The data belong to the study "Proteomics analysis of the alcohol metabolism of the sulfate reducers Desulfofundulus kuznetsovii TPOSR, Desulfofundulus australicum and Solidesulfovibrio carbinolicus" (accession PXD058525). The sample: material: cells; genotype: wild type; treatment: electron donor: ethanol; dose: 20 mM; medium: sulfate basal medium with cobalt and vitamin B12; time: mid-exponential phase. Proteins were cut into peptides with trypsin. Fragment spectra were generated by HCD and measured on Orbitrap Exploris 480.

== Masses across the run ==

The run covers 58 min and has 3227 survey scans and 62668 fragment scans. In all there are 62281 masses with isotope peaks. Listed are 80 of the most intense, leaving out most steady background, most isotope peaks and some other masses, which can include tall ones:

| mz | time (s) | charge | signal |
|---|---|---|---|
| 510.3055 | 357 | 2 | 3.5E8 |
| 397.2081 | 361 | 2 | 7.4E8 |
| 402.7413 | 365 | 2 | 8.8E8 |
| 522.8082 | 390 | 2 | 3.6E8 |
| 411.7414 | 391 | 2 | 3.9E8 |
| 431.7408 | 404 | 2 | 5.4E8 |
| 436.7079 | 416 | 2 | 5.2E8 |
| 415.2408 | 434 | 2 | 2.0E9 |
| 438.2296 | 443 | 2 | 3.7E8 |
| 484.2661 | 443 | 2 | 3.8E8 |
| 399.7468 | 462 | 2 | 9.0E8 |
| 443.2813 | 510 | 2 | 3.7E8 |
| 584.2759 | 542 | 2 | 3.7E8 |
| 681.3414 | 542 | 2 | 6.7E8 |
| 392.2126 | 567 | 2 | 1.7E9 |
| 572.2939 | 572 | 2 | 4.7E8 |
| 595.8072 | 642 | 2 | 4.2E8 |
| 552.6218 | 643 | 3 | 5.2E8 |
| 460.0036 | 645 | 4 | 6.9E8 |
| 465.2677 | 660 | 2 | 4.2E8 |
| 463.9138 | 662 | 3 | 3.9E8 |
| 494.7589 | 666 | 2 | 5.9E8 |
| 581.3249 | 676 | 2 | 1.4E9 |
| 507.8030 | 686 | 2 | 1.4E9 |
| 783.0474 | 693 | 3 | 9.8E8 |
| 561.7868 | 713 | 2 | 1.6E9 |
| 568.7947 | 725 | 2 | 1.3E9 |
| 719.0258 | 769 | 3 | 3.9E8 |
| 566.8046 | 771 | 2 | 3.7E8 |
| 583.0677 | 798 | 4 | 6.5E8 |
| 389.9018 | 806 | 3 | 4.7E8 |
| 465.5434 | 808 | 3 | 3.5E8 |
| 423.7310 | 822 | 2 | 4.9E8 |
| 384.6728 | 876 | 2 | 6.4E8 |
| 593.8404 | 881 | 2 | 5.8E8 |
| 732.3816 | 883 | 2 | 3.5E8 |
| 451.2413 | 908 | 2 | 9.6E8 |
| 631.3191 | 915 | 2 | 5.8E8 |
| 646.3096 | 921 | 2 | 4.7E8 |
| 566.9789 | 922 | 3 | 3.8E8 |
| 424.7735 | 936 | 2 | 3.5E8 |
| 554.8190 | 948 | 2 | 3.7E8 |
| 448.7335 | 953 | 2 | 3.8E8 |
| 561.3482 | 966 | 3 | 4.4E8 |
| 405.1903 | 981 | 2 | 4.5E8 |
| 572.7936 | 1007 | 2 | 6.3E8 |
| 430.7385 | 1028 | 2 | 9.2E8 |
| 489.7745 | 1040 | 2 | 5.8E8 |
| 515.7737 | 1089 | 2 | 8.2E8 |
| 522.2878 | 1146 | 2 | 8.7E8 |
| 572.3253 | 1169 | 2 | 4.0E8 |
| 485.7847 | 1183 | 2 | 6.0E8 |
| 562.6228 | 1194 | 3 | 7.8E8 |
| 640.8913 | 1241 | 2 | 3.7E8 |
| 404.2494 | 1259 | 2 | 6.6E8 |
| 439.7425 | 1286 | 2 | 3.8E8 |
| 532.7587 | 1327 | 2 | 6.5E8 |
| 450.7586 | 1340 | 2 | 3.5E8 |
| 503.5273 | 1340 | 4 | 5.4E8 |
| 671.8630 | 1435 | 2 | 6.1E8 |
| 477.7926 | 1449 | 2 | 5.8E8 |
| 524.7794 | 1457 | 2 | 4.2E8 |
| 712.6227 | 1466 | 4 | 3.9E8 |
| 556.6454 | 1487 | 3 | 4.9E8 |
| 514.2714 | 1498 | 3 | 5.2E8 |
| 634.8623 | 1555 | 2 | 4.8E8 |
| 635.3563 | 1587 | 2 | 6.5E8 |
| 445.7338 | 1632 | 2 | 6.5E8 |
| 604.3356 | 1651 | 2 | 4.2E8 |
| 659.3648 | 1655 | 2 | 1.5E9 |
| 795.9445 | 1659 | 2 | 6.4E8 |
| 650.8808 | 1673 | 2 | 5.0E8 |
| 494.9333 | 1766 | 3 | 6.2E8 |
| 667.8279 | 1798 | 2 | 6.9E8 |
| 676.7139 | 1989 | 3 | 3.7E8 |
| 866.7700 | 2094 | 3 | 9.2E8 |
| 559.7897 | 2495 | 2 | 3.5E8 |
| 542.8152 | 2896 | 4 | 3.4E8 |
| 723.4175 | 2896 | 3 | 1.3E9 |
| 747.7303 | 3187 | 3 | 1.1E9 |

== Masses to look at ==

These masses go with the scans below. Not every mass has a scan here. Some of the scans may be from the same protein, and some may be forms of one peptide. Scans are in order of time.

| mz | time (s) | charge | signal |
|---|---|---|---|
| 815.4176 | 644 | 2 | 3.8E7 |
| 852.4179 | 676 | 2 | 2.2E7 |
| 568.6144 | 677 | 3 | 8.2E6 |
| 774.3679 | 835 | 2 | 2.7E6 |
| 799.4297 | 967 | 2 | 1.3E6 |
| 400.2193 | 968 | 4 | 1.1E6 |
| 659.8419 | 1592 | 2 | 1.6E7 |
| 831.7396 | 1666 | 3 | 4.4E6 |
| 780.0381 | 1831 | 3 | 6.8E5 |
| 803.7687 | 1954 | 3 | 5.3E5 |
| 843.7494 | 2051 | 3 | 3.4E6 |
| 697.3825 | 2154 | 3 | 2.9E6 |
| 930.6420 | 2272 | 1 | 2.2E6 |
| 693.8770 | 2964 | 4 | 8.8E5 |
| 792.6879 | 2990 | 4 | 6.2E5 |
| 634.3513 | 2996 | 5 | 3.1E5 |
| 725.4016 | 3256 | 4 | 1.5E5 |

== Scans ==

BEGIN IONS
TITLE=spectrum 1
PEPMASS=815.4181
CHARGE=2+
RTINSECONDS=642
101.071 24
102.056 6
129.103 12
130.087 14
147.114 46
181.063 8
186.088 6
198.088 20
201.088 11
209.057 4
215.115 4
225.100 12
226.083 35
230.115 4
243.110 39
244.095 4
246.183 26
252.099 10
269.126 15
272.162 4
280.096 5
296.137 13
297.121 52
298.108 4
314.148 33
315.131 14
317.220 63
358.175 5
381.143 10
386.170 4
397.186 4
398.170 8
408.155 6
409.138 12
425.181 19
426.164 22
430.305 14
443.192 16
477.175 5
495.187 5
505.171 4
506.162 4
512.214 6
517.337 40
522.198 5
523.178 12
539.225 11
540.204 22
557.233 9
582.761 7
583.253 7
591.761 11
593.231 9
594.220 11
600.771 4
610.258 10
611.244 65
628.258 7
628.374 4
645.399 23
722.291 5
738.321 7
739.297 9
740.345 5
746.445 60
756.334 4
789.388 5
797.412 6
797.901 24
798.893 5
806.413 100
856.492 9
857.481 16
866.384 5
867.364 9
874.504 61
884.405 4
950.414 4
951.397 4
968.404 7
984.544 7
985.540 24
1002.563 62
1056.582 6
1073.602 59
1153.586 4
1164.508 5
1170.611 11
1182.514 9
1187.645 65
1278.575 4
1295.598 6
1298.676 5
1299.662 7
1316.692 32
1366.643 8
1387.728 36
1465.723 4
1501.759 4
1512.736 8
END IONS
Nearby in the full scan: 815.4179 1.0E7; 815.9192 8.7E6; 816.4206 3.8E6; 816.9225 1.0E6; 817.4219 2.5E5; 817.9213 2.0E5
Annotation: 101.07 = a1, 102.06 = Imm-E, 129.10 = y1-H2O, 130.09 = y1-NH3, 147.11 = y1, 186.09 = internal NA, 201.09 = internal AE, 215.12 = a2, 225.10 = b2-H2O, 226.08 = b2-NH3, 230.12 = internal QT, 243.11 = b2, 244.10 = internal EN, 246.18 = y2, 272.16 = internal SIA, 296.14 = b3-H2O, 297.12 = b3-NH3, 314.15 = b3, 315.13 = internal NAE, 317.22 = y3, 358.18 = internal QQT, 386.17 = internal AENA, 425.18 = b4-H2O, 426.16 = b4-NH3, 430.31 = y4, 443.19 = b4, 517.34 = y5, 539.23 = b5-H2O, 540.20 = b5-NH3, 557.23 = b5, 610.26 = b6-H2O, 611.24 = b6-NH3, 628.37 = y6-NH3, 645.40 = y6, 738.32 = b7-H2O, 746.45 = y7, 756.33 = b7, 806.41 = precursor-H2O^2, 856.49 = y8-H2O, 857.48 = y8-NH3, 866.38 = b8-H2O, 867.36 = b8-NH3, 874.50 = y8, 968.40 = b9-NH3, 984.54 = y9-H2O, 985.54 = y9-NH3, 1002.56 = y9, 1056.58 = y10-NH3, 1073.60 = y10, 1170.61 = y11-NH3, 1182.51 = b11-H2O, 1187.65 = y11, 1295.60 = b12-H2O, 1298.68 = y12-H2O, 1299.66 = y12-NH3, 1316.69 = y12, 1366.64 = b13-H2O, 1387.73 = y13, 1465.72 = b14-H2O, 1501.76 = y14
Match: QNAENAQQTQSIAVK
Posterior probability: 99%

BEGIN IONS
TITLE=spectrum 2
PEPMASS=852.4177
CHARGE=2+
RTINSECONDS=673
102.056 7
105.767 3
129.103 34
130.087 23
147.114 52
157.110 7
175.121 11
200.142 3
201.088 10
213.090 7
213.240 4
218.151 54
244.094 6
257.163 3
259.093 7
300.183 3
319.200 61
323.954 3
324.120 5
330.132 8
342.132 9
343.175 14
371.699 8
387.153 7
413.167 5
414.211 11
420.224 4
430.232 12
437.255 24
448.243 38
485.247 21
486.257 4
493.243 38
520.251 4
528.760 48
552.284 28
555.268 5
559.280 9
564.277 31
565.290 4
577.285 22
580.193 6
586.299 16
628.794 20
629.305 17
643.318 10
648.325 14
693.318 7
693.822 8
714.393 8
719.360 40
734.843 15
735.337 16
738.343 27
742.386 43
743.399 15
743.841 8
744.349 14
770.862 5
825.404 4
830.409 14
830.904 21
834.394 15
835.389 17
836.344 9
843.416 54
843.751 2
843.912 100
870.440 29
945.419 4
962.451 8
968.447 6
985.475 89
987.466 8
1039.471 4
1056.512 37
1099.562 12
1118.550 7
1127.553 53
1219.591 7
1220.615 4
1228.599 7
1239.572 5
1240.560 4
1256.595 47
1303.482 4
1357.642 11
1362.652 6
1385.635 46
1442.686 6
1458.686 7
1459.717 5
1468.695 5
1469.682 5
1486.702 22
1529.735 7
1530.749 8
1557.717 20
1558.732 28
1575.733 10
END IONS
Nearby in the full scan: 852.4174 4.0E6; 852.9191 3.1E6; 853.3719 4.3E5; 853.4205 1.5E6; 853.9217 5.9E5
Annotation: 102.06 = Imm-E, 129.10 = y1-H2O, 130.09 = y1-NH3, 147.11 = y1, 200.14 = y2-H2O, 201.09 = internal EA, 218.15 = y2, 244.09 = internal QD, 259.09 = internal EE, 319.20 = y3, 330.13 = internal AEE, 343.18 = b3, 371.70 = b8^2, 387.15 = internal DAAE, 414.21 = b4, 430.23 = y4-H2O, 448.24 = y4, 485.25 = b5, 493.24 = b10^2, 520.25 = b11-NH3^2, 528.76 = b11^2, 555.27 = b12-H2O^2, 559.28 = y5-H2O, 564.28 = b12^2, 577.29 = y5, 586.30 = b6, 628.79 = b13^2, 643.32 = b7, 648.33 = y6, 693.32 = b14^2, 693.82 = b14^2 M+1, 714.39 = a8, 719.36 = y7, 734.84 = b15-H2O^2, 735.34 = b15-NH3^2, 742.39 = b8, 743.84 = b15^2, 770.86 = b16-NH3^2, 834.39 = y8, 843.42 = precursor-H2O^2, 843.91 = precursor-NH3^2, 870.44 = b9, 945.42 = y9-NH3, 962.45 = y9, 968.45 = b10-NH3, 985.48 = b10, 1039.47 = b11-NH3, 1056.51 = b11, 1099.56 = a12, 1118.55 = y11, 1127.55 = b12, 1219.59 = y12, 1228.60 = a13, 1239.57 = b13-NH3, 1256.60 = b13, 1357.64 = a14, 1385.64 = b14, 1458.69 = a15, 1468.70 = b15-H2O, 1469.68 = b15-NH3, 1486.70 = b15, 1529.74 = y16-H2O, 1530.75 = y16-H2O M+1, 1557.72 = b16, 1558.73 = b16 M+1
Match: RGEAATGVQDAAEETAK
Posterior probability: 99%

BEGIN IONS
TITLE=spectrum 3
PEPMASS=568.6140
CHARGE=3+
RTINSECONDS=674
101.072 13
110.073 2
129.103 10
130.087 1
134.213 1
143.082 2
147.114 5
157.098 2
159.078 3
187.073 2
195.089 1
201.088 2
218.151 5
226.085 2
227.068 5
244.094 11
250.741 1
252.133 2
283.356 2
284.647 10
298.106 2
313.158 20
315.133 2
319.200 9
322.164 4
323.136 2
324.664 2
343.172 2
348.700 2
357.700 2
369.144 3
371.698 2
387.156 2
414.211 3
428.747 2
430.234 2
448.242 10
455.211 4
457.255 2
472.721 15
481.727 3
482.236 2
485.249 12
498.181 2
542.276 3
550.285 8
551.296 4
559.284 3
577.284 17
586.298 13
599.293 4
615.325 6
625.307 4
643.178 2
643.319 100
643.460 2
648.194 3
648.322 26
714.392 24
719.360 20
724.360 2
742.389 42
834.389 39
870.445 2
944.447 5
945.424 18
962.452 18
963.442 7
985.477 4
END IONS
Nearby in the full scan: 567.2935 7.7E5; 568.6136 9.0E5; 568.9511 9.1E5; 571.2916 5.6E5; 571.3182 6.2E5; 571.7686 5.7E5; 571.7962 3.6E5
The same neutral mass as scan 2, in a different charge state and at about the same time. Recurring here: that scan's y2, y3, y4, y5, y6, y7, y8 and y9.
Annotation: 101.07 = Imm-Q, 129.10 = y1-H2O, 130.09 = y1-NH3, 143.08 = internal AA, 147.11 = y1, 157.10 = internal GV, 159.08 = internal TG, 187.07 = internal GE, 201.09 = internal EA, 218.15 = y2, 244.09 = internal QD, 284.65 = b6-H2O^2, 313.16 = b7-H2O^2, 315.13 = internal QDA, 319.20 = y3, 322.16 = b7^2, 324.66 = y6^2, 343.17 = b3, 371.70 = b8^2, 387.16 = internal DAAE, 414.21 = b4, 430.23 = y4-H2O, 448.24 = y4, 457.26 = a5, 472.72 = y9-H2O^2, 481.73 = y9^2, 485.25 = b5, 577.28 = y5, 586.30 = b6, 615.33 = a7, 625.31 = b7-H2O, 643.32 = b7, 648.32 = y6, 714.39 = a8, 719.36 = y7, 742.39 = b8, 834.39 = y8, 870.45 = b9, 945.42 = y9-NH3, 962.45 = y9, 985.48 = b10
Match: RGEAATGVQDAAEETAK
Posterior probability: 99%

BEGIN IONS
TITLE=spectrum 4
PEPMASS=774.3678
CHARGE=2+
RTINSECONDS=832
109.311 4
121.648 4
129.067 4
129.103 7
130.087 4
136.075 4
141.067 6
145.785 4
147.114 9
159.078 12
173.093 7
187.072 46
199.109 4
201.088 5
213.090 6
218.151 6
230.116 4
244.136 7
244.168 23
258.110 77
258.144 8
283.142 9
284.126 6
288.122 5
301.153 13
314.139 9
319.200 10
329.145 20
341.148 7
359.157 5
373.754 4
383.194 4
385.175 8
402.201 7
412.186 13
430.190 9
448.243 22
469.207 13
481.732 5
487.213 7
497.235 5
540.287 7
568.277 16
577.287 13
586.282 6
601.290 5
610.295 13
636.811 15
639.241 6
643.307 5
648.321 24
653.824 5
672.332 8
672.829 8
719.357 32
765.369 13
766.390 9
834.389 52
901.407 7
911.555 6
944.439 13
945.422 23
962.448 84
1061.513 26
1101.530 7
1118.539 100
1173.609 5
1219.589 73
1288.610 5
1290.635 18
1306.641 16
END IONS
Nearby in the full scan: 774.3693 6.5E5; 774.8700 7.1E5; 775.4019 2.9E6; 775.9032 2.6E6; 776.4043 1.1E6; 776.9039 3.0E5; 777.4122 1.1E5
Against scan 3, this peptide measures about 156.10 Da lighter. The peaks in common include scan 3's y3, y4, y5, y6, y7, y8, y9 and y9^2. Shifted by that mass: scan 3's b3 to 187.07 (b2 here), b4 to 258.11 (b3 here), b5 to 329.15 (b4 here), b6 to 430.19 (b5 here), b7 to 487.21 (b6 here).
Annotation: 129.10 = y1-H2O, 130.09 = y1-NH3, 147.11 = y1, 159.08 = a2, 173.09 = internal AT, 187.07 = b2, 201.09 = internal EA, 218.15 = y2, 230.12 = a3, 258.11 = b3, 258.14 = internal TGV, 301.15 = a4, 319.20 = y3, 329.15 = b4, 402.20 = a5, 412.19 = b5-H2O, 430.19 = b5, 448.24 = y4, 469.21 = b6-H2O, 481.73 = y9^2, 487.21 = b6, 568.28 = b7-H2O, 577.29 = y5, 586.28 = b7, 601.29 = y12-H2O^2, 610.30 = y12^2, 636.81 = y13-H2O^2, 648.32 = y6, 672.33 = y14-H2O^2, 672.83 = y14-NH3^2, 719.36 = y7, 765.37 = precursor-H2O^2, 834.39 = y8, 944.44 = y9-H2O, 945.42 = y9-NH3, 962.45 = y9, 1061.51 = y10, 1101.53 = y11-NH3, 1118.54 = y11, 1219.59 = y12, 1290.64 = y13
Match: GEAATGVQDAAEETAK
Posterior probability: 99%

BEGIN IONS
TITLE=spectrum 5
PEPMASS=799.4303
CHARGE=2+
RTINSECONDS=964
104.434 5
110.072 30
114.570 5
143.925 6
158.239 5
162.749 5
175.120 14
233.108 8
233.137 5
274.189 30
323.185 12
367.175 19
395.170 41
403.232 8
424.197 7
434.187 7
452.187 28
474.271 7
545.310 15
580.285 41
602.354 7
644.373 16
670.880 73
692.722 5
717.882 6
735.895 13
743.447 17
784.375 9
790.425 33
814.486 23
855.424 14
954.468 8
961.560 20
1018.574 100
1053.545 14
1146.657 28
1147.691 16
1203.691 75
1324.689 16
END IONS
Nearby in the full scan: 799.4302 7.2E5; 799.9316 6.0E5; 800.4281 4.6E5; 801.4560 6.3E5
Annotation: 110.07 = Imm-H, 175.12 = y1, 274.19 = y2, 323.19 = internal HGK, 367.18 = a4, 395.17 = b4, 403.23 = y3, 424.20 = a5, 434.19 = b5-H2O, 452.19 = b5, 474.27 = y4, 545.31 = y5, 580.29 = b6, 602.35 = y12^2, 644.37 = y6, 670.88 = y13^2, 743.45 = y7, 784.38 = b8, 790.43 = precursor-H2O^2, 814.49 = y8, 855.42 = b9, 954.47 = b10, 961.56 = y9, 1018.57 = y10, 1053.55 = b11, 1146.66 = y11, 1203.69 = y12, 1324.69 = b14
Match: AGEHGKGFAVVAAEVR
Posterior probability: 99%

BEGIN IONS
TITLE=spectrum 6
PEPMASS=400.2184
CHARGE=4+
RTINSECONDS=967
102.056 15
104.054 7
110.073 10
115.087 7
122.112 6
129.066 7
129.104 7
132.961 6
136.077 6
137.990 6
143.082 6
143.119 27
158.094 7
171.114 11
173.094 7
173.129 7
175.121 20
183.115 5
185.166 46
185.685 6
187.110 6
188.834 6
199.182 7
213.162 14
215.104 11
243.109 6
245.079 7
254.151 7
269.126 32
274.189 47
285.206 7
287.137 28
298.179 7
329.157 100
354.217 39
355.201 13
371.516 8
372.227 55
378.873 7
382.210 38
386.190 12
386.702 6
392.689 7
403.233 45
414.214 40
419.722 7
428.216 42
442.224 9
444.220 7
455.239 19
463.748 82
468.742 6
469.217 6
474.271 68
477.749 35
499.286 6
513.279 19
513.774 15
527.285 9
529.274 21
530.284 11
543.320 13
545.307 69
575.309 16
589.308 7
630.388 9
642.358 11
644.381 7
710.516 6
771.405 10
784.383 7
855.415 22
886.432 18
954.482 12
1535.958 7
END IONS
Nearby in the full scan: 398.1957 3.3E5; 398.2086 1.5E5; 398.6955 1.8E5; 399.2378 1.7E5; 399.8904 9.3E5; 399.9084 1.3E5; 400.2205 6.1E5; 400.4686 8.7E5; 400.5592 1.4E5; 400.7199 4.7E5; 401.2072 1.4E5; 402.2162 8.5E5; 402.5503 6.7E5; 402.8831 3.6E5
The same neutral mass as scan 5, in a different charge state and at about the same time. The peaks in common include that scan's b9, b10, y1, y2, y3, y4, y5 and y6.
Annotation: 102.06 = Imm-E, 110.07 = Imm-H, 129.07 = b2, 158.09 = y1-NH3, 175.12 = y1, 274.19 = y2, 372.23 = y7^2, 392.69 = b8^2, 403.23 = y3, 428.22 = b9^2, 442.22 = b14^3, 468.74 = b10-H2O^2, 474.27 = y4, 477.75 = b10^2, 527.29 = b11^2, 545.31 = y5, 589.31 = b13-H2O^2, 644.38 = y6, 784.38 = b8, 855.42 = b9, 954.48 = b10
Match: AGEHGKGFAVVAAEVR
Posterior probability: 99%

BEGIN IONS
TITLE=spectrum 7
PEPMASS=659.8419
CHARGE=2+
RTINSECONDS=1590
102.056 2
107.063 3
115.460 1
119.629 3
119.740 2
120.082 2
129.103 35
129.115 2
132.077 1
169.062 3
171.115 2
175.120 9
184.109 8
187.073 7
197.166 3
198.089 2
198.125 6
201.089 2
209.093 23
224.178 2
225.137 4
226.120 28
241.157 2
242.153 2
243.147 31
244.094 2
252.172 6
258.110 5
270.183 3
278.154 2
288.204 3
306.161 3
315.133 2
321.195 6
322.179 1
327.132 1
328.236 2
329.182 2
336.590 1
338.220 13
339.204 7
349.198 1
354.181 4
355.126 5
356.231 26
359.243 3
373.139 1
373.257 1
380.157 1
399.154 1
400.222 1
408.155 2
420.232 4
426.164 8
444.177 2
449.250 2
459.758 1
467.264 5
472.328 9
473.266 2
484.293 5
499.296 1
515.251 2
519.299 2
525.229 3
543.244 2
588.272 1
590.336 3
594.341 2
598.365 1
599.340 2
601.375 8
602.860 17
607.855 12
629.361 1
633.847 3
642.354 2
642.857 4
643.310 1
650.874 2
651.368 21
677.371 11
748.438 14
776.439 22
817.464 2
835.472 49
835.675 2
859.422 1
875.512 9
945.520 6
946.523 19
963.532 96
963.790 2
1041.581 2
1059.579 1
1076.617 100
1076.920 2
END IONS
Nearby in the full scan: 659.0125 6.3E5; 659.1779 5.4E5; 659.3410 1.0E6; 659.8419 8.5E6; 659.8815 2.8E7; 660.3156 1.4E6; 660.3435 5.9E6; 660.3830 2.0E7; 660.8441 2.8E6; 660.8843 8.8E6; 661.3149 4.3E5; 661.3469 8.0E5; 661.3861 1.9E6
Annotation: 102.06 = a1, 129.10 = y1-H2O, 169.06 = b2-H2O, 187.07 = b2, 244.09 = b3, 278.15 = y2, 349.20 = y3, 355.13 = b4-H2O, 373.14 = b4, 420.23 = y4, 426.16 = b5-H2O, 444.18 = b5, 515.25 = a6, 519.30 = y5, 525.23 = b6-H2O, 543.24 = b6, 590.34 = y6, 677.37 = y7, 776.44 = y8, 875.51 = y9
Match: EGGEAVVSAVAAMK
Posterior probability: 90%
Apparently also in the isolation window: NKLQSFELALR (2+, m/z 659.88): 175.12 = y1, 243.15 = b2, 288.20 = y2, 356.23 = b3, 359.24 = y3, 472.33 = y4, 484.29 = b4, 601.38 = y5, 748.44 = y6, 835.47 = y7, 963.53 = y8, 1076.62 = y9

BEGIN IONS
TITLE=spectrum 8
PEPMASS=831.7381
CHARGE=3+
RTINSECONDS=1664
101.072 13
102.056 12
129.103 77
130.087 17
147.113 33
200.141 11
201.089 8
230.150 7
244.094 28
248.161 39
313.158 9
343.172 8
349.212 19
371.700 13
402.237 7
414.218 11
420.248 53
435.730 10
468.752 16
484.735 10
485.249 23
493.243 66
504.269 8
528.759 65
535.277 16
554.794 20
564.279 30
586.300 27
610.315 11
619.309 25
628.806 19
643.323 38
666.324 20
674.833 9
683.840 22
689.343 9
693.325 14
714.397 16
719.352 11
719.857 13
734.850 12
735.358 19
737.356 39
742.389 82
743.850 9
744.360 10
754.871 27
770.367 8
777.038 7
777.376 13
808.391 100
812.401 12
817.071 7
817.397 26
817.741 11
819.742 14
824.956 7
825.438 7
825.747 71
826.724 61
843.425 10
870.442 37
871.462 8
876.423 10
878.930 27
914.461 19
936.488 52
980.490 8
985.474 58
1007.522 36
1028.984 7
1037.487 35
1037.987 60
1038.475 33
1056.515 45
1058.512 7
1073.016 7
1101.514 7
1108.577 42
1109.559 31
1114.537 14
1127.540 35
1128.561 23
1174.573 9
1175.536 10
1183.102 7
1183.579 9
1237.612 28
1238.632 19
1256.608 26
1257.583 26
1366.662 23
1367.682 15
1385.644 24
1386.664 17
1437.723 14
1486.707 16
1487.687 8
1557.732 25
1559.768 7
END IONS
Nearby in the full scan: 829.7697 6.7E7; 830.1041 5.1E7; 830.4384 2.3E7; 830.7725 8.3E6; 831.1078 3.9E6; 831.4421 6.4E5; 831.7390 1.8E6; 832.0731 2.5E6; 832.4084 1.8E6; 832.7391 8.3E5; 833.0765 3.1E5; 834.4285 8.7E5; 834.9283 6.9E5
Compared with scan 2, this peptide measures about 789.37 Da heavier. The peaks in common include that scan's b13, b13^2, b14, b14^2, b15, b15^2, b16 and y1. Moved by the same mass: scan 2's y2 to 1007.52 (y10 here), y3 to 1108.58 (y11 here), y4 to 1237.61 (y12 here), y5 to 1366.66 (y13 here), y6 to 1437.72 (y14 here).
Annotation: 101.07 = Imm-Q, 102.06 = Imm-E, 129.10 = y1-H2O, 130.09 = y1-NH3, 147.11 = y1, 200.14 = internal AK, 201.09 = internal EA, 230.15 = y2-H2O, 244.09 = internal QD, 248.16 = y2, 313.16 = b7-H2O^2, 343.17 = b3, 349.21 = y3, 371.70 = b8^2, 402.24 = y4-H2O, 414.22 = b4, 420.25 = y4, 435.73 = b9^2, 468.75 = y9^2, 484.74 = b10-NH3^2, 485.25 = b5, 493.24 = b10^2, 504.27 = y10^2, 528.76 = b11^2, 535.28 = y5, 554.79 = y11^2, 564.28 = b12^2, 586.30 = b6, 610.32 = y12-H2O^2, 619.31 = y12^2, 628.81 = b13^2, 643.32 = b7, 666.32 = y6, 674.83 = y13-H2O^2, 683.84 = y13^2, 693.33 = b14^2, 714.40 = a8, 719.35 = y14^2, 719.86 = y14^2 M+1, 734.85 = b15-H2O^2, 735.36 = b15-H2O^2 M+1, 737.36 = y7, 742.39 = b8, 743.85 = b15^2, 754.87 = y15^2, 770.37 = b16-H2O^2, 808.39 = y8, 812.40 = y16^2, 825.75 = precursor-H2O^3, 843.43 = b17^2, 870.44 = b9, 876.42 = y17^2, 878.93 = b18^2, 914.46 = b19^2, 936.49 = y9, 985.47 = b10, 1007.52 = y10, 1028.98 = b21-NH3^2, 1037.49 = b21^2, 1037.99 = b21^2 M+1, 1056.52 = b11, 1073.02 = b22^2, 1108.58 = y11, 1109.56 = b12-H2O, 1114.54 = b23-H2O^2, 1127.54 = b12, 1237.61 = y12, 1256.61 = b13, 1366.66 = y13, 1385.64 = b14, 1437.72 = y14, 1486.71 = b15, 1557.73 = b16
Match: RGEAATGVQDAAEETAKAAMDATTK
Posterior probability: 99%

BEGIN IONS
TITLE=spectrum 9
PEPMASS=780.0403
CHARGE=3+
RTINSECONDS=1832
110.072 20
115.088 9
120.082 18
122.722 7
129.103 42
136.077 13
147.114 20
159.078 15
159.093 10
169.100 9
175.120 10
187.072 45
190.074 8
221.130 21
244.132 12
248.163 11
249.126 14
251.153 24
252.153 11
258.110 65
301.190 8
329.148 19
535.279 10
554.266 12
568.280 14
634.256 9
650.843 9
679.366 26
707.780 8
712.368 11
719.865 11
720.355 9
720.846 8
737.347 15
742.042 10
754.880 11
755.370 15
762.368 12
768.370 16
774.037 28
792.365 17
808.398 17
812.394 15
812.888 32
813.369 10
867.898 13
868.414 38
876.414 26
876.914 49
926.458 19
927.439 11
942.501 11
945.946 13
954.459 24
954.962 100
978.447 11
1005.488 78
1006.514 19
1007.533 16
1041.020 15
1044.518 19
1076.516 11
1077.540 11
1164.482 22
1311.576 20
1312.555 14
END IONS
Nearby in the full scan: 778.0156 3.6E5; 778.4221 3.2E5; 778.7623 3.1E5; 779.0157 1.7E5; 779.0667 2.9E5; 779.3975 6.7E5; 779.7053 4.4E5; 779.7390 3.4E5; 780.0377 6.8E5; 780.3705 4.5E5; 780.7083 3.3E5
Annotation: 129.10 = y1-H2O, 147.11 = y1, 159.08 = a2, 187.07 = b2, 244.13 = internal AAT, 248.16 = y2, 258.11 = b3, 301.19 = internal TAK, 329.15 = b4, 535.28 = y5, 568.28 = b7-H2O, 737.35 = y7, 754.88 = y15^2, 774.04 = precursor-NH3^3, 792.37 = b17-NH3^2, 808.40 = y8, 812.39 = y16^2, 867.90 = y17-NH3^2, 876.41 = y17^2, 876.91 = y17^2 M+1, 945.95 = y19-NH3^2, 954.46 = y19^2, 954.96 = y19^2 M+1, 1007.53 = y10, 1312.56 = b14-H2O
Match: GEAATGVQDAAEETAKAAMDATTK at M+1
Posterior probability: 60%
Also possible: GEAATGVQ[+0.9840]DAAEETAKAAMDATTK (40%)

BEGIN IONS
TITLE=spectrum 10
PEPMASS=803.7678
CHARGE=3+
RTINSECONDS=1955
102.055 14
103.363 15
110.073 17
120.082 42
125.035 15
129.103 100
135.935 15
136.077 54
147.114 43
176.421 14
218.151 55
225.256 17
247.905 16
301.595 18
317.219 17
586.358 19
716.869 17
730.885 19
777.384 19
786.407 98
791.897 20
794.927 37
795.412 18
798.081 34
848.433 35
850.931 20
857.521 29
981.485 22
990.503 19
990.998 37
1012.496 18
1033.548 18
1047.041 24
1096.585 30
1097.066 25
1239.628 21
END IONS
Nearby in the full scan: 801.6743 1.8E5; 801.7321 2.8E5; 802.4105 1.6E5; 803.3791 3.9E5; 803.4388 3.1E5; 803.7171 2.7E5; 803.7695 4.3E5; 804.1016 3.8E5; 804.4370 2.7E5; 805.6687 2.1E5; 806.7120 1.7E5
Annotation: 102.06 = Imm-E, 129.10 = y1-H2O, 136.08 = Imm-Y, 147.11 = y1, 218.15 = y2, 317.22 = y3, 798.08 = precursor-NH3^3, 848.43 = b7, 857.52 = y8, 981.49 = b17-H2O^2, 990.50 = b17^2, 991.00 = b17^2 M+1, 1047.04 = b18^2, 1096.59 = b19^2, 1239.63 = b10
Match: YRQALTDYLDNAKGLQELVAK
Posterior probability: 90%

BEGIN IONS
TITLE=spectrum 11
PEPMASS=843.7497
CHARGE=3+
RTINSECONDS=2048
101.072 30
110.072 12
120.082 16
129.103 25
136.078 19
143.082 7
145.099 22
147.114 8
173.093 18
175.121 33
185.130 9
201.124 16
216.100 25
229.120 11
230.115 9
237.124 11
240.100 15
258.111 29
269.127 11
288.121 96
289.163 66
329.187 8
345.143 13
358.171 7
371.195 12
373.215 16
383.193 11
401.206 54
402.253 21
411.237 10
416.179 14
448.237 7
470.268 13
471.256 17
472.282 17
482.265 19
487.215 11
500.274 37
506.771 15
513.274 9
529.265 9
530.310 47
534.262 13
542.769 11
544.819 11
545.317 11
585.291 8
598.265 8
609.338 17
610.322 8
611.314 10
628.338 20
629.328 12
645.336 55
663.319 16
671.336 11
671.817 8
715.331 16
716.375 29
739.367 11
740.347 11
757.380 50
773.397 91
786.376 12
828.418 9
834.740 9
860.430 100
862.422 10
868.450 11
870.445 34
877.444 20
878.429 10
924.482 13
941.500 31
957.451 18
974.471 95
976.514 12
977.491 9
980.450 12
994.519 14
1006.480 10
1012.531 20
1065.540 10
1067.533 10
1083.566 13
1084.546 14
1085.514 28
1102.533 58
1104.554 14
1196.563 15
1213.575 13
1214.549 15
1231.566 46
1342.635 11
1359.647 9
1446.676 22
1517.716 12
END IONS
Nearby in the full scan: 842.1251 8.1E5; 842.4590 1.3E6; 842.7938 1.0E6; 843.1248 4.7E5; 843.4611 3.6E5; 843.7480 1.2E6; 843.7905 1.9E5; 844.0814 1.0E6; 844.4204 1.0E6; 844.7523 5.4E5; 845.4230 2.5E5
Annotation: 101.07 = Imm-Q, 143.08 = internal AA, 145.10 = a2, 173.09 = b2, 175.12 = y1, 185.13 = internal IA, 201.12 = internal DL-CO, 216.10 = internal SQ, 229.12 = internal DL, 230.12 = internal AAS, 240.10 = internal QE-H2O, 258.11 = internal QE, 288.12 = b3, 289.16 = y2, 345.14 = internal SQE, 371.20 = internal QEI, 383.19 = b4-H2O, 401.21 = b4, 402.25 = y3, 416.18 = internal ASQE, 470.27 = internal LVQE, 472.28 = a5, 482.27 = b5-H2O, 500.27 = b5, 513.27 = y4-NH3, 530.31 = y4, 542.77 = y10-H2O^2, 610.32 = b6-H2O, 611.31 = b6-NH3, 628.34 = b6, 645.34 = y5, 671.82 = y12-NH3^2, 715.33 = y13-NH3^2, 716.38 = y6, 739.37 = b7-H2O, 740.35 = b7-NH3, 757.38 = b7, 773.40 = y7, 860.43 = y8, 878.43 = y17-NH3^2, 924.48 = b9-NH3, 941.50 = b9, 957.45 = y9-NH3, 974.47 = y9, 994.52 = b10-H2O, 1006.48 = y19-H2O^2, 1012.53 = b10, 1083.57 = b11, 1085.51 = y10-NH3, 1102.53 = y10, 1213.58 = y11-H2O, 1214.55 = y11-NH3, 1231.57 = y11, 1359.65 = y12, 1446.68 = y13, 1517.72 = y14
Match: TADLVQEIAAASQEQNSGADQINR
Posterior probability: 99%

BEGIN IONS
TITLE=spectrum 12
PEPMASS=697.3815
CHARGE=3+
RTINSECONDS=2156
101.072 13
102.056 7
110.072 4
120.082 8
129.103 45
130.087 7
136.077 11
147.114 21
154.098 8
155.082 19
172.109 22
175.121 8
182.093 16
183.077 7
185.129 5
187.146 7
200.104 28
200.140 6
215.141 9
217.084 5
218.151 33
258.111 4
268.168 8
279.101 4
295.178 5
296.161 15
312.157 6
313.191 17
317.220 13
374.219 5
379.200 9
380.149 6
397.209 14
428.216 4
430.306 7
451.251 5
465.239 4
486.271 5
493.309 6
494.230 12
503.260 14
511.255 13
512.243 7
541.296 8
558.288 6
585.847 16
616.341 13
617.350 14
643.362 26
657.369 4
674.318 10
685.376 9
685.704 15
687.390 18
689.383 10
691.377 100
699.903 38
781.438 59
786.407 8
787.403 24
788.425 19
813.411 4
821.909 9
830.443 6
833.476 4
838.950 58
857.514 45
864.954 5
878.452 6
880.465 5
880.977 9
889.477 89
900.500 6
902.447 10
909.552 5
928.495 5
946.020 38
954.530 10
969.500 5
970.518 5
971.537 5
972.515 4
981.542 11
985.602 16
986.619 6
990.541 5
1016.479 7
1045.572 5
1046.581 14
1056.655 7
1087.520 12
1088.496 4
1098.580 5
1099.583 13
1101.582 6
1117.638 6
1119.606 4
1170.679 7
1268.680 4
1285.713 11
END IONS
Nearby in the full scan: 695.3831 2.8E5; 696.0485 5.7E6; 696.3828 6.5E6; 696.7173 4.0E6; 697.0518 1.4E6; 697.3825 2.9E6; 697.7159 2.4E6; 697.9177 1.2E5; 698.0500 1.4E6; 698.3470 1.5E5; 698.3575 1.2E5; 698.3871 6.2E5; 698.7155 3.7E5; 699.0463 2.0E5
Against scan 10, the neutral mass is about 319.16 Da lighter. Recurring here: that scan's y1, y2, y3 and y8.
Annotation: 101.07 = a1, 102.06 = Imm-E, 129.10 = y1-H2O, 130.09 = y1-NH3, 136.08 = Imm-Y, 147.11 = y1, 172.11 = a2, 182.09 = b2-H2O, 183.08 = b2-NH3, 185.13 = internal AL, 187.15 = internal LT-CO, 200.10 = b2, 200.14 = y2-H2O, 215.14 = internal LT, 217.08 = internal TD, 218.15 = y2, 258.11 = internal QE, 279.10 = internal DY, 295.18 = b3-H2O, 296.16 = b3-NH3, 313.19 = b3, 317.22 = y3, 380.15 = internal TDY, 397.21 = b4-NH3, 428.22 = internal GLQE, 430.31 = y4, 493.31 = y9^2, 511.26 = b5-H2O, 512.24 = b5-NH3, 585.85 = y11^2, 643.36 = y12^2, 674.32 = b6-H2O, 691.38 = precursor-H2O^3, 699.90 = y13^2, 781.44 = y14^2, 787.40 = b7-H2O, 821.91 = b15-H2O^2, 830.44 = y15-NH3^2, 838.95 = y15^2, 857.51 = y8, 878.45 = b16-H2O^2, 880.47 = y16-H2O^2, 889.48 = y16^2, 946.02 = y17^2, 972.52 = b18^2, 981.54 = y18^2, 985.60 = y9, 1016.48 = b9-H2O, 1056.66 = y10, 1087.52 = b10-H2O, 1088.50 = b10-NH3, 1170.68 = y11, 1268.68 = y12-NH3, 1285.71 = y12
Match: QALTDYLDNAKGLQELVAK
Posterior probability: 99%
Apparently also in the isolation window: TKGEAAVEIAAGVTTALEQAR (3+, m/z 696.05): 175.12 = y1, 374.22 = y3, 503.26 = y4, 558.29 = b6, 616.34 = y5, 786.41 = b8, 1045.57 = y10, 1098.58 = b12

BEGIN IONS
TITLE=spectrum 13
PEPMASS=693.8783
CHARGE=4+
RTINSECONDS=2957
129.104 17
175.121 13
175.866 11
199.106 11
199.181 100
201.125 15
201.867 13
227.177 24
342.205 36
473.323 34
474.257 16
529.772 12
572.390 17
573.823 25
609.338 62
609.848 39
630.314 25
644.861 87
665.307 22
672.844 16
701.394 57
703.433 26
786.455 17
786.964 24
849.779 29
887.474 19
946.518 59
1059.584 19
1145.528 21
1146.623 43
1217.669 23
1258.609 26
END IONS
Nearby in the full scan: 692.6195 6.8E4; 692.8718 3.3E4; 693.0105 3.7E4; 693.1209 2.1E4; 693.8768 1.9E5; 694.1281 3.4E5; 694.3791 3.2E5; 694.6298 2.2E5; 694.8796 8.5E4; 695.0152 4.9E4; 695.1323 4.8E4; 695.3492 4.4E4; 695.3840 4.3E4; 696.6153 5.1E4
Annotation: 175.12 = y1, 199.18 = a2, 201.13 = internal SL, 227.18 = b2, 342.21 = b3, 473.32 = y4, 572.39 = y5, 573.82 = y10^2, 609.34 = y11^2, 644.86 = y12^2, 701.39 = y13^2, 703.43 = y6, 786.46 = y15^2, 786.96 = y15^2 M+1, 946.52 = y8, 1146.62 = y10, 1217.67 = y11, 1258.61 = b11
Match: LLDIDQKDEMGILAASLNEMVGKLR
Posterior probability: 99%

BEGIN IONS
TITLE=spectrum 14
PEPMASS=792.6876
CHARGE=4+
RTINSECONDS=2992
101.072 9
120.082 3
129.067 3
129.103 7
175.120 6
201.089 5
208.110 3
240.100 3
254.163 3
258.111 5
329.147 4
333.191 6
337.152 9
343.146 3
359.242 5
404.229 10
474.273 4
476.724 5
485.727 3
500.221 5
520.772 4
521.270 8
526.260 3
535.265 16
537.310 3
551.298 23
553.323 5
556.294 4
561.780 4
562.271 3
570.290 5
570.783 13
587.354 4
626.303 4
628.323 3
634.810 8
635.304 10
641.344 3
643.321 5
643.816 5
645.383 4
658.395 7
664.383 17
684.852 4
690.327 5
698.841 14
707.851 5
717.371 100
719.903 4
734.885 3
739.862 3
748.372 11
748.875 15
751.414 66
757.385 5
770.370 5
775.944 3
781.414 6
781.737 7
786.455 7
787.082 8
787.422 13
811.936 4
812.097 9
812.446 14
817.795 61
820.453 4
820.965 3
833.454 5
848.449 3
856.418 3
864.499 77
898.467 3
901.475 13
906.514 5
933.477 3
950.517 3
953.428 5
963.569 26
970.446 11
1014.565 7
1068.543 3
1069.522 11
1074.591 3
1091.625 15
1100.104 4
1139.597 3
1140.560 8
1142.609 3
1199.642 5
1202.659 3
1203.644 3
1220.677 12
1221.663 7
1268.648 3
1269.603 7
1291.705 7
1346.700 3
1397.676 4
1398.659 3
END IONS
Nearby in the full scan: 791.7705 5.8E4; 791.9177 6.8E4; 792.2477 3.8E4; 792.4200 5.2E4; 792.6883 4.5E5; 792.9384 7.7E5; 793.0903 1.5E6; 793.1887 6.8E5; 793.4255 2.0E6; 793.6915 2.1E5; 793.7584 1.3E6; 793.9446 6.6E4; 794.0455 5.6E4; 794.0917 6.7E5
Annotation: 101.07 = Imm-Q, 120.08 = Imm-F, 175.12 = y1, 359.24 = y3, 474.27 = y4, 587.35 = y5, 658.40 = y6, 717.37 = b6, 786.46 = y7, 811.94 = b14^2, 817.80 = y22^3, 820.97 = y15-H2O^2, 901.48 = y8, 1014.57 = y9, 1142.61 = y10, 1199.64 = y11, 1291.71 = b11-H2O, 1346.70 = y12
Match: GQLFRDPRPIEEAIKAFGQLDQAIDAIR
Posterior probability: 90%
Apparently also in the isolation window: QPQYKPMNVAEQVISLFAGTR (3+, m/z 793.09): 333.19 = y3, 404.23 = y4, 551.30 = y5, 664.38 = y6, 751.41 = y7, 864.50 = y8, 963.57 = y9, 1091.63 = y10, 1220.68 = y11

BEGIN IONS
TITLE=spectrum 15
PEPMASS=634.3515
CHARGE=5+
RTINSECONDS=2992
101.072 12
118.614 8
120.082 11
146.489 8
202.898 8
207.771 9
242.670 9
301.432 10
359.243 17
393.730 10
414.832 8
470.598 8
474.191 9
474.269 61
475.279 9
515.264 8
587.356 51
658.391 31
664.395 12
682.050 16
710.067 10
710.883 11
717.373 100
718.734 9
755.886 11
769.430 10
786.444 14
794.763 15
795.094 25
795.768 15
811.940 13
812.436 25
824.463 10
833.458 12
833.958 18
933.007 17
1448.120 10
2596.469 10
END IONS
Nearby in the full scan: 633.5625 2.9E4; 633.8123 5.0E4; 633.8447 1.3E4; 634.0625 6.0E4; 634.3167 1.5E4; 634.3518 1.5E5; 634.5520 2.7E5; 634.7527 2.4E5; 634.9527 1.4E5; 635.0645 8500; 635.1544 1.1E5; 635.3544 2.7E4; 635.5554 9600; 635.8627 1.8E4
Same neutral mass as scan 14, at another charge and at about the same time. Recurring here: scan 14's b6, b14^2, y3, y4, y5, y6 and y7.
Annotation: 101.07 = Imm-Q, 120.08 = Imm-F, 359.24 = y3, 393.73 = y7^2, 474.27 = y4, 587.36 = y5, 658.39 = y6, 710.88 = b12-H2O^2, 717.37 = b6, 769.43 = y7-NH3, 786.44 = y7, 794.76 = b21^3, 795.09 = b21^3 M+1, 811.94 = b14^2
Match: GQLFRDPRPIEEAIKAFGQLDQAIDAIR
Posterior probability: 90%

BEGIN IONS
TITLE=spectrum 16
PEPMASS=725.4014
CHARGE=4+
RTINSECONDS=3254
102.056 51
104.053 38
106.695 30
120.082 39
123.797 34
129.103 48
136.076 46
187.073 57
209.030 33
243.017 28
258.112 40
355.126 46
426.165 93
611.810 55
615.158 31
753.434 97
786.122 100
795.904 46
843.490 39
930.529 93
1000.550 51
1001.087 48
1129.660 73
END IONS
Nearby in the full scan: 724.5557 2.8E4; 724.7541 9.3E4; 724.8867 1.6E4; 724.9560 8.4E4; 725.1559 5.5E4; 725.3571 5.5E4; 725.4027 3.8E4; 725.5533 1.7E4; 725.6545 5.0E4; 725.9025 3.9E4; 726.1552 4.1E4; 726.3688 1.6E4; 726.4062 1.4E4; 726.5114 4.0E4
Annotation: 102.06 = a1, 104.05 = Imm-M, 187.07 = b2, 355.13 = b4-H2O, 426.17 = b5-H2O, 786.12 = y22^3, 843.49 = y7, 930.53 = y8, 1000.55 = y18^2
Match: EGGEAVVSAVAAMKNIAEKISIIEEIAR
Posterior probability: 60%

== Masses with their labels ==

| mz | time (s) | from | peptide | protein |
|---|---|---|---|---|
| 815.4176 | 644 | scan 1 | QNAENAQQTQSIAVK | Chemotaxis protein (A0A4P6HLF4) |
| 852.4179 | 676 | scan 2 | RGEAATGVQDAAEETAK | Chemotaxis protein (A0A4P6HLF4) |
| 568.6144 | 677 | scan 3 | RGEAATGVQDAAEETAK | Chemotaxis protein (A0A4P6HLF4) |
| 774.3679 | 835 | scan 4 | GEAATGVQDAAEETAK | Chemotaxis protein (A0A4P6HLF4) |
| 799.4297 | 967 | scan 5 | AGEHGKGFAVVAAEVR | Chemotaxis protein (A0A4P6HLF4) |
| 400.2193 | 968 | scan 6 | AGEHGKGFAVVAAEVR | Chemotaxis protein (A0A4P6HLF4) |
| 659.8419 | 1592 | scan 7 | EGGEAVVSAVAAMK | Chemotaxis protein (A0A4P6HLF4) |
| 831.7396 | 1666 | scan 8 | RGEAATGVQDAAEETAKAAMDATTK | Chemotaxis protein (A0A4P6HLF4) |
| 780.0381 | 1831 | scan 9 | GEAATGVQDAAEETAKAAMDATTK at M+1 (uncertain) | Chemotaxis protein (A0A4P6HLF4) |
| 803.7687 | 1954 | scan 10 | YRQALTDYLDNAKGLQELVAK | Chemotaxis protein (A0A4P6HLF4) |
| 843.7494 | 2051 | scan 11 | TADLVQEIAAASQEQNSGADQINR | Chemotaxis protein (A0A4P6HLF4) |
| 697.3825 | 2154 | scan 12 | QALTDYLDNAKGLQELVAK | Chemotaxis protein (A0A4P6HLF4) |
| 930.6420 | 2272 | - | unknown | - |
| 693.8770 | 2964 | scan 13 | LLDIDQKDEMGILAASLNEMVGKLR | Chemotaxis protein (A0A4P6HLF4) |
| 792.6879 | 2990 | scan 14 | GQLFRDPRPIEEAIKAFGQLDQAIDAIR | Chemotaxis protein (A0A4P6HLF4) |
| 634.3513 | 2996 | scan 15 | GQLFRDPRPIEEAIKAFGQLDQAIDAIR | Chemotaxis protein (A0A4P6HLF4) |
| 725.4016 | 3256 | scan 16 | EGGEAVVSAVAAMKNIAEKISIIEEIAR (uncertain) | Chemotaxis protein (A0A4P6HLF4), if the peptide is right |

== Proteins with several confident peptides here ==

- Scans 1, 2, 3, 4, 5, 6, 7, 8, 9, 10, 11, 12, 13, 14 and 15: 12 peptides of Chemotaxis protein (C3Y92_12585, A0A4P6HLF4, Solidesulfovibrio carbinolicus). These scans cover residues 206-233, 255-300, 360-384, 438-452, 459-472, 502-517 and 558-581 of its 677 residues. Scan 16 may belong here too.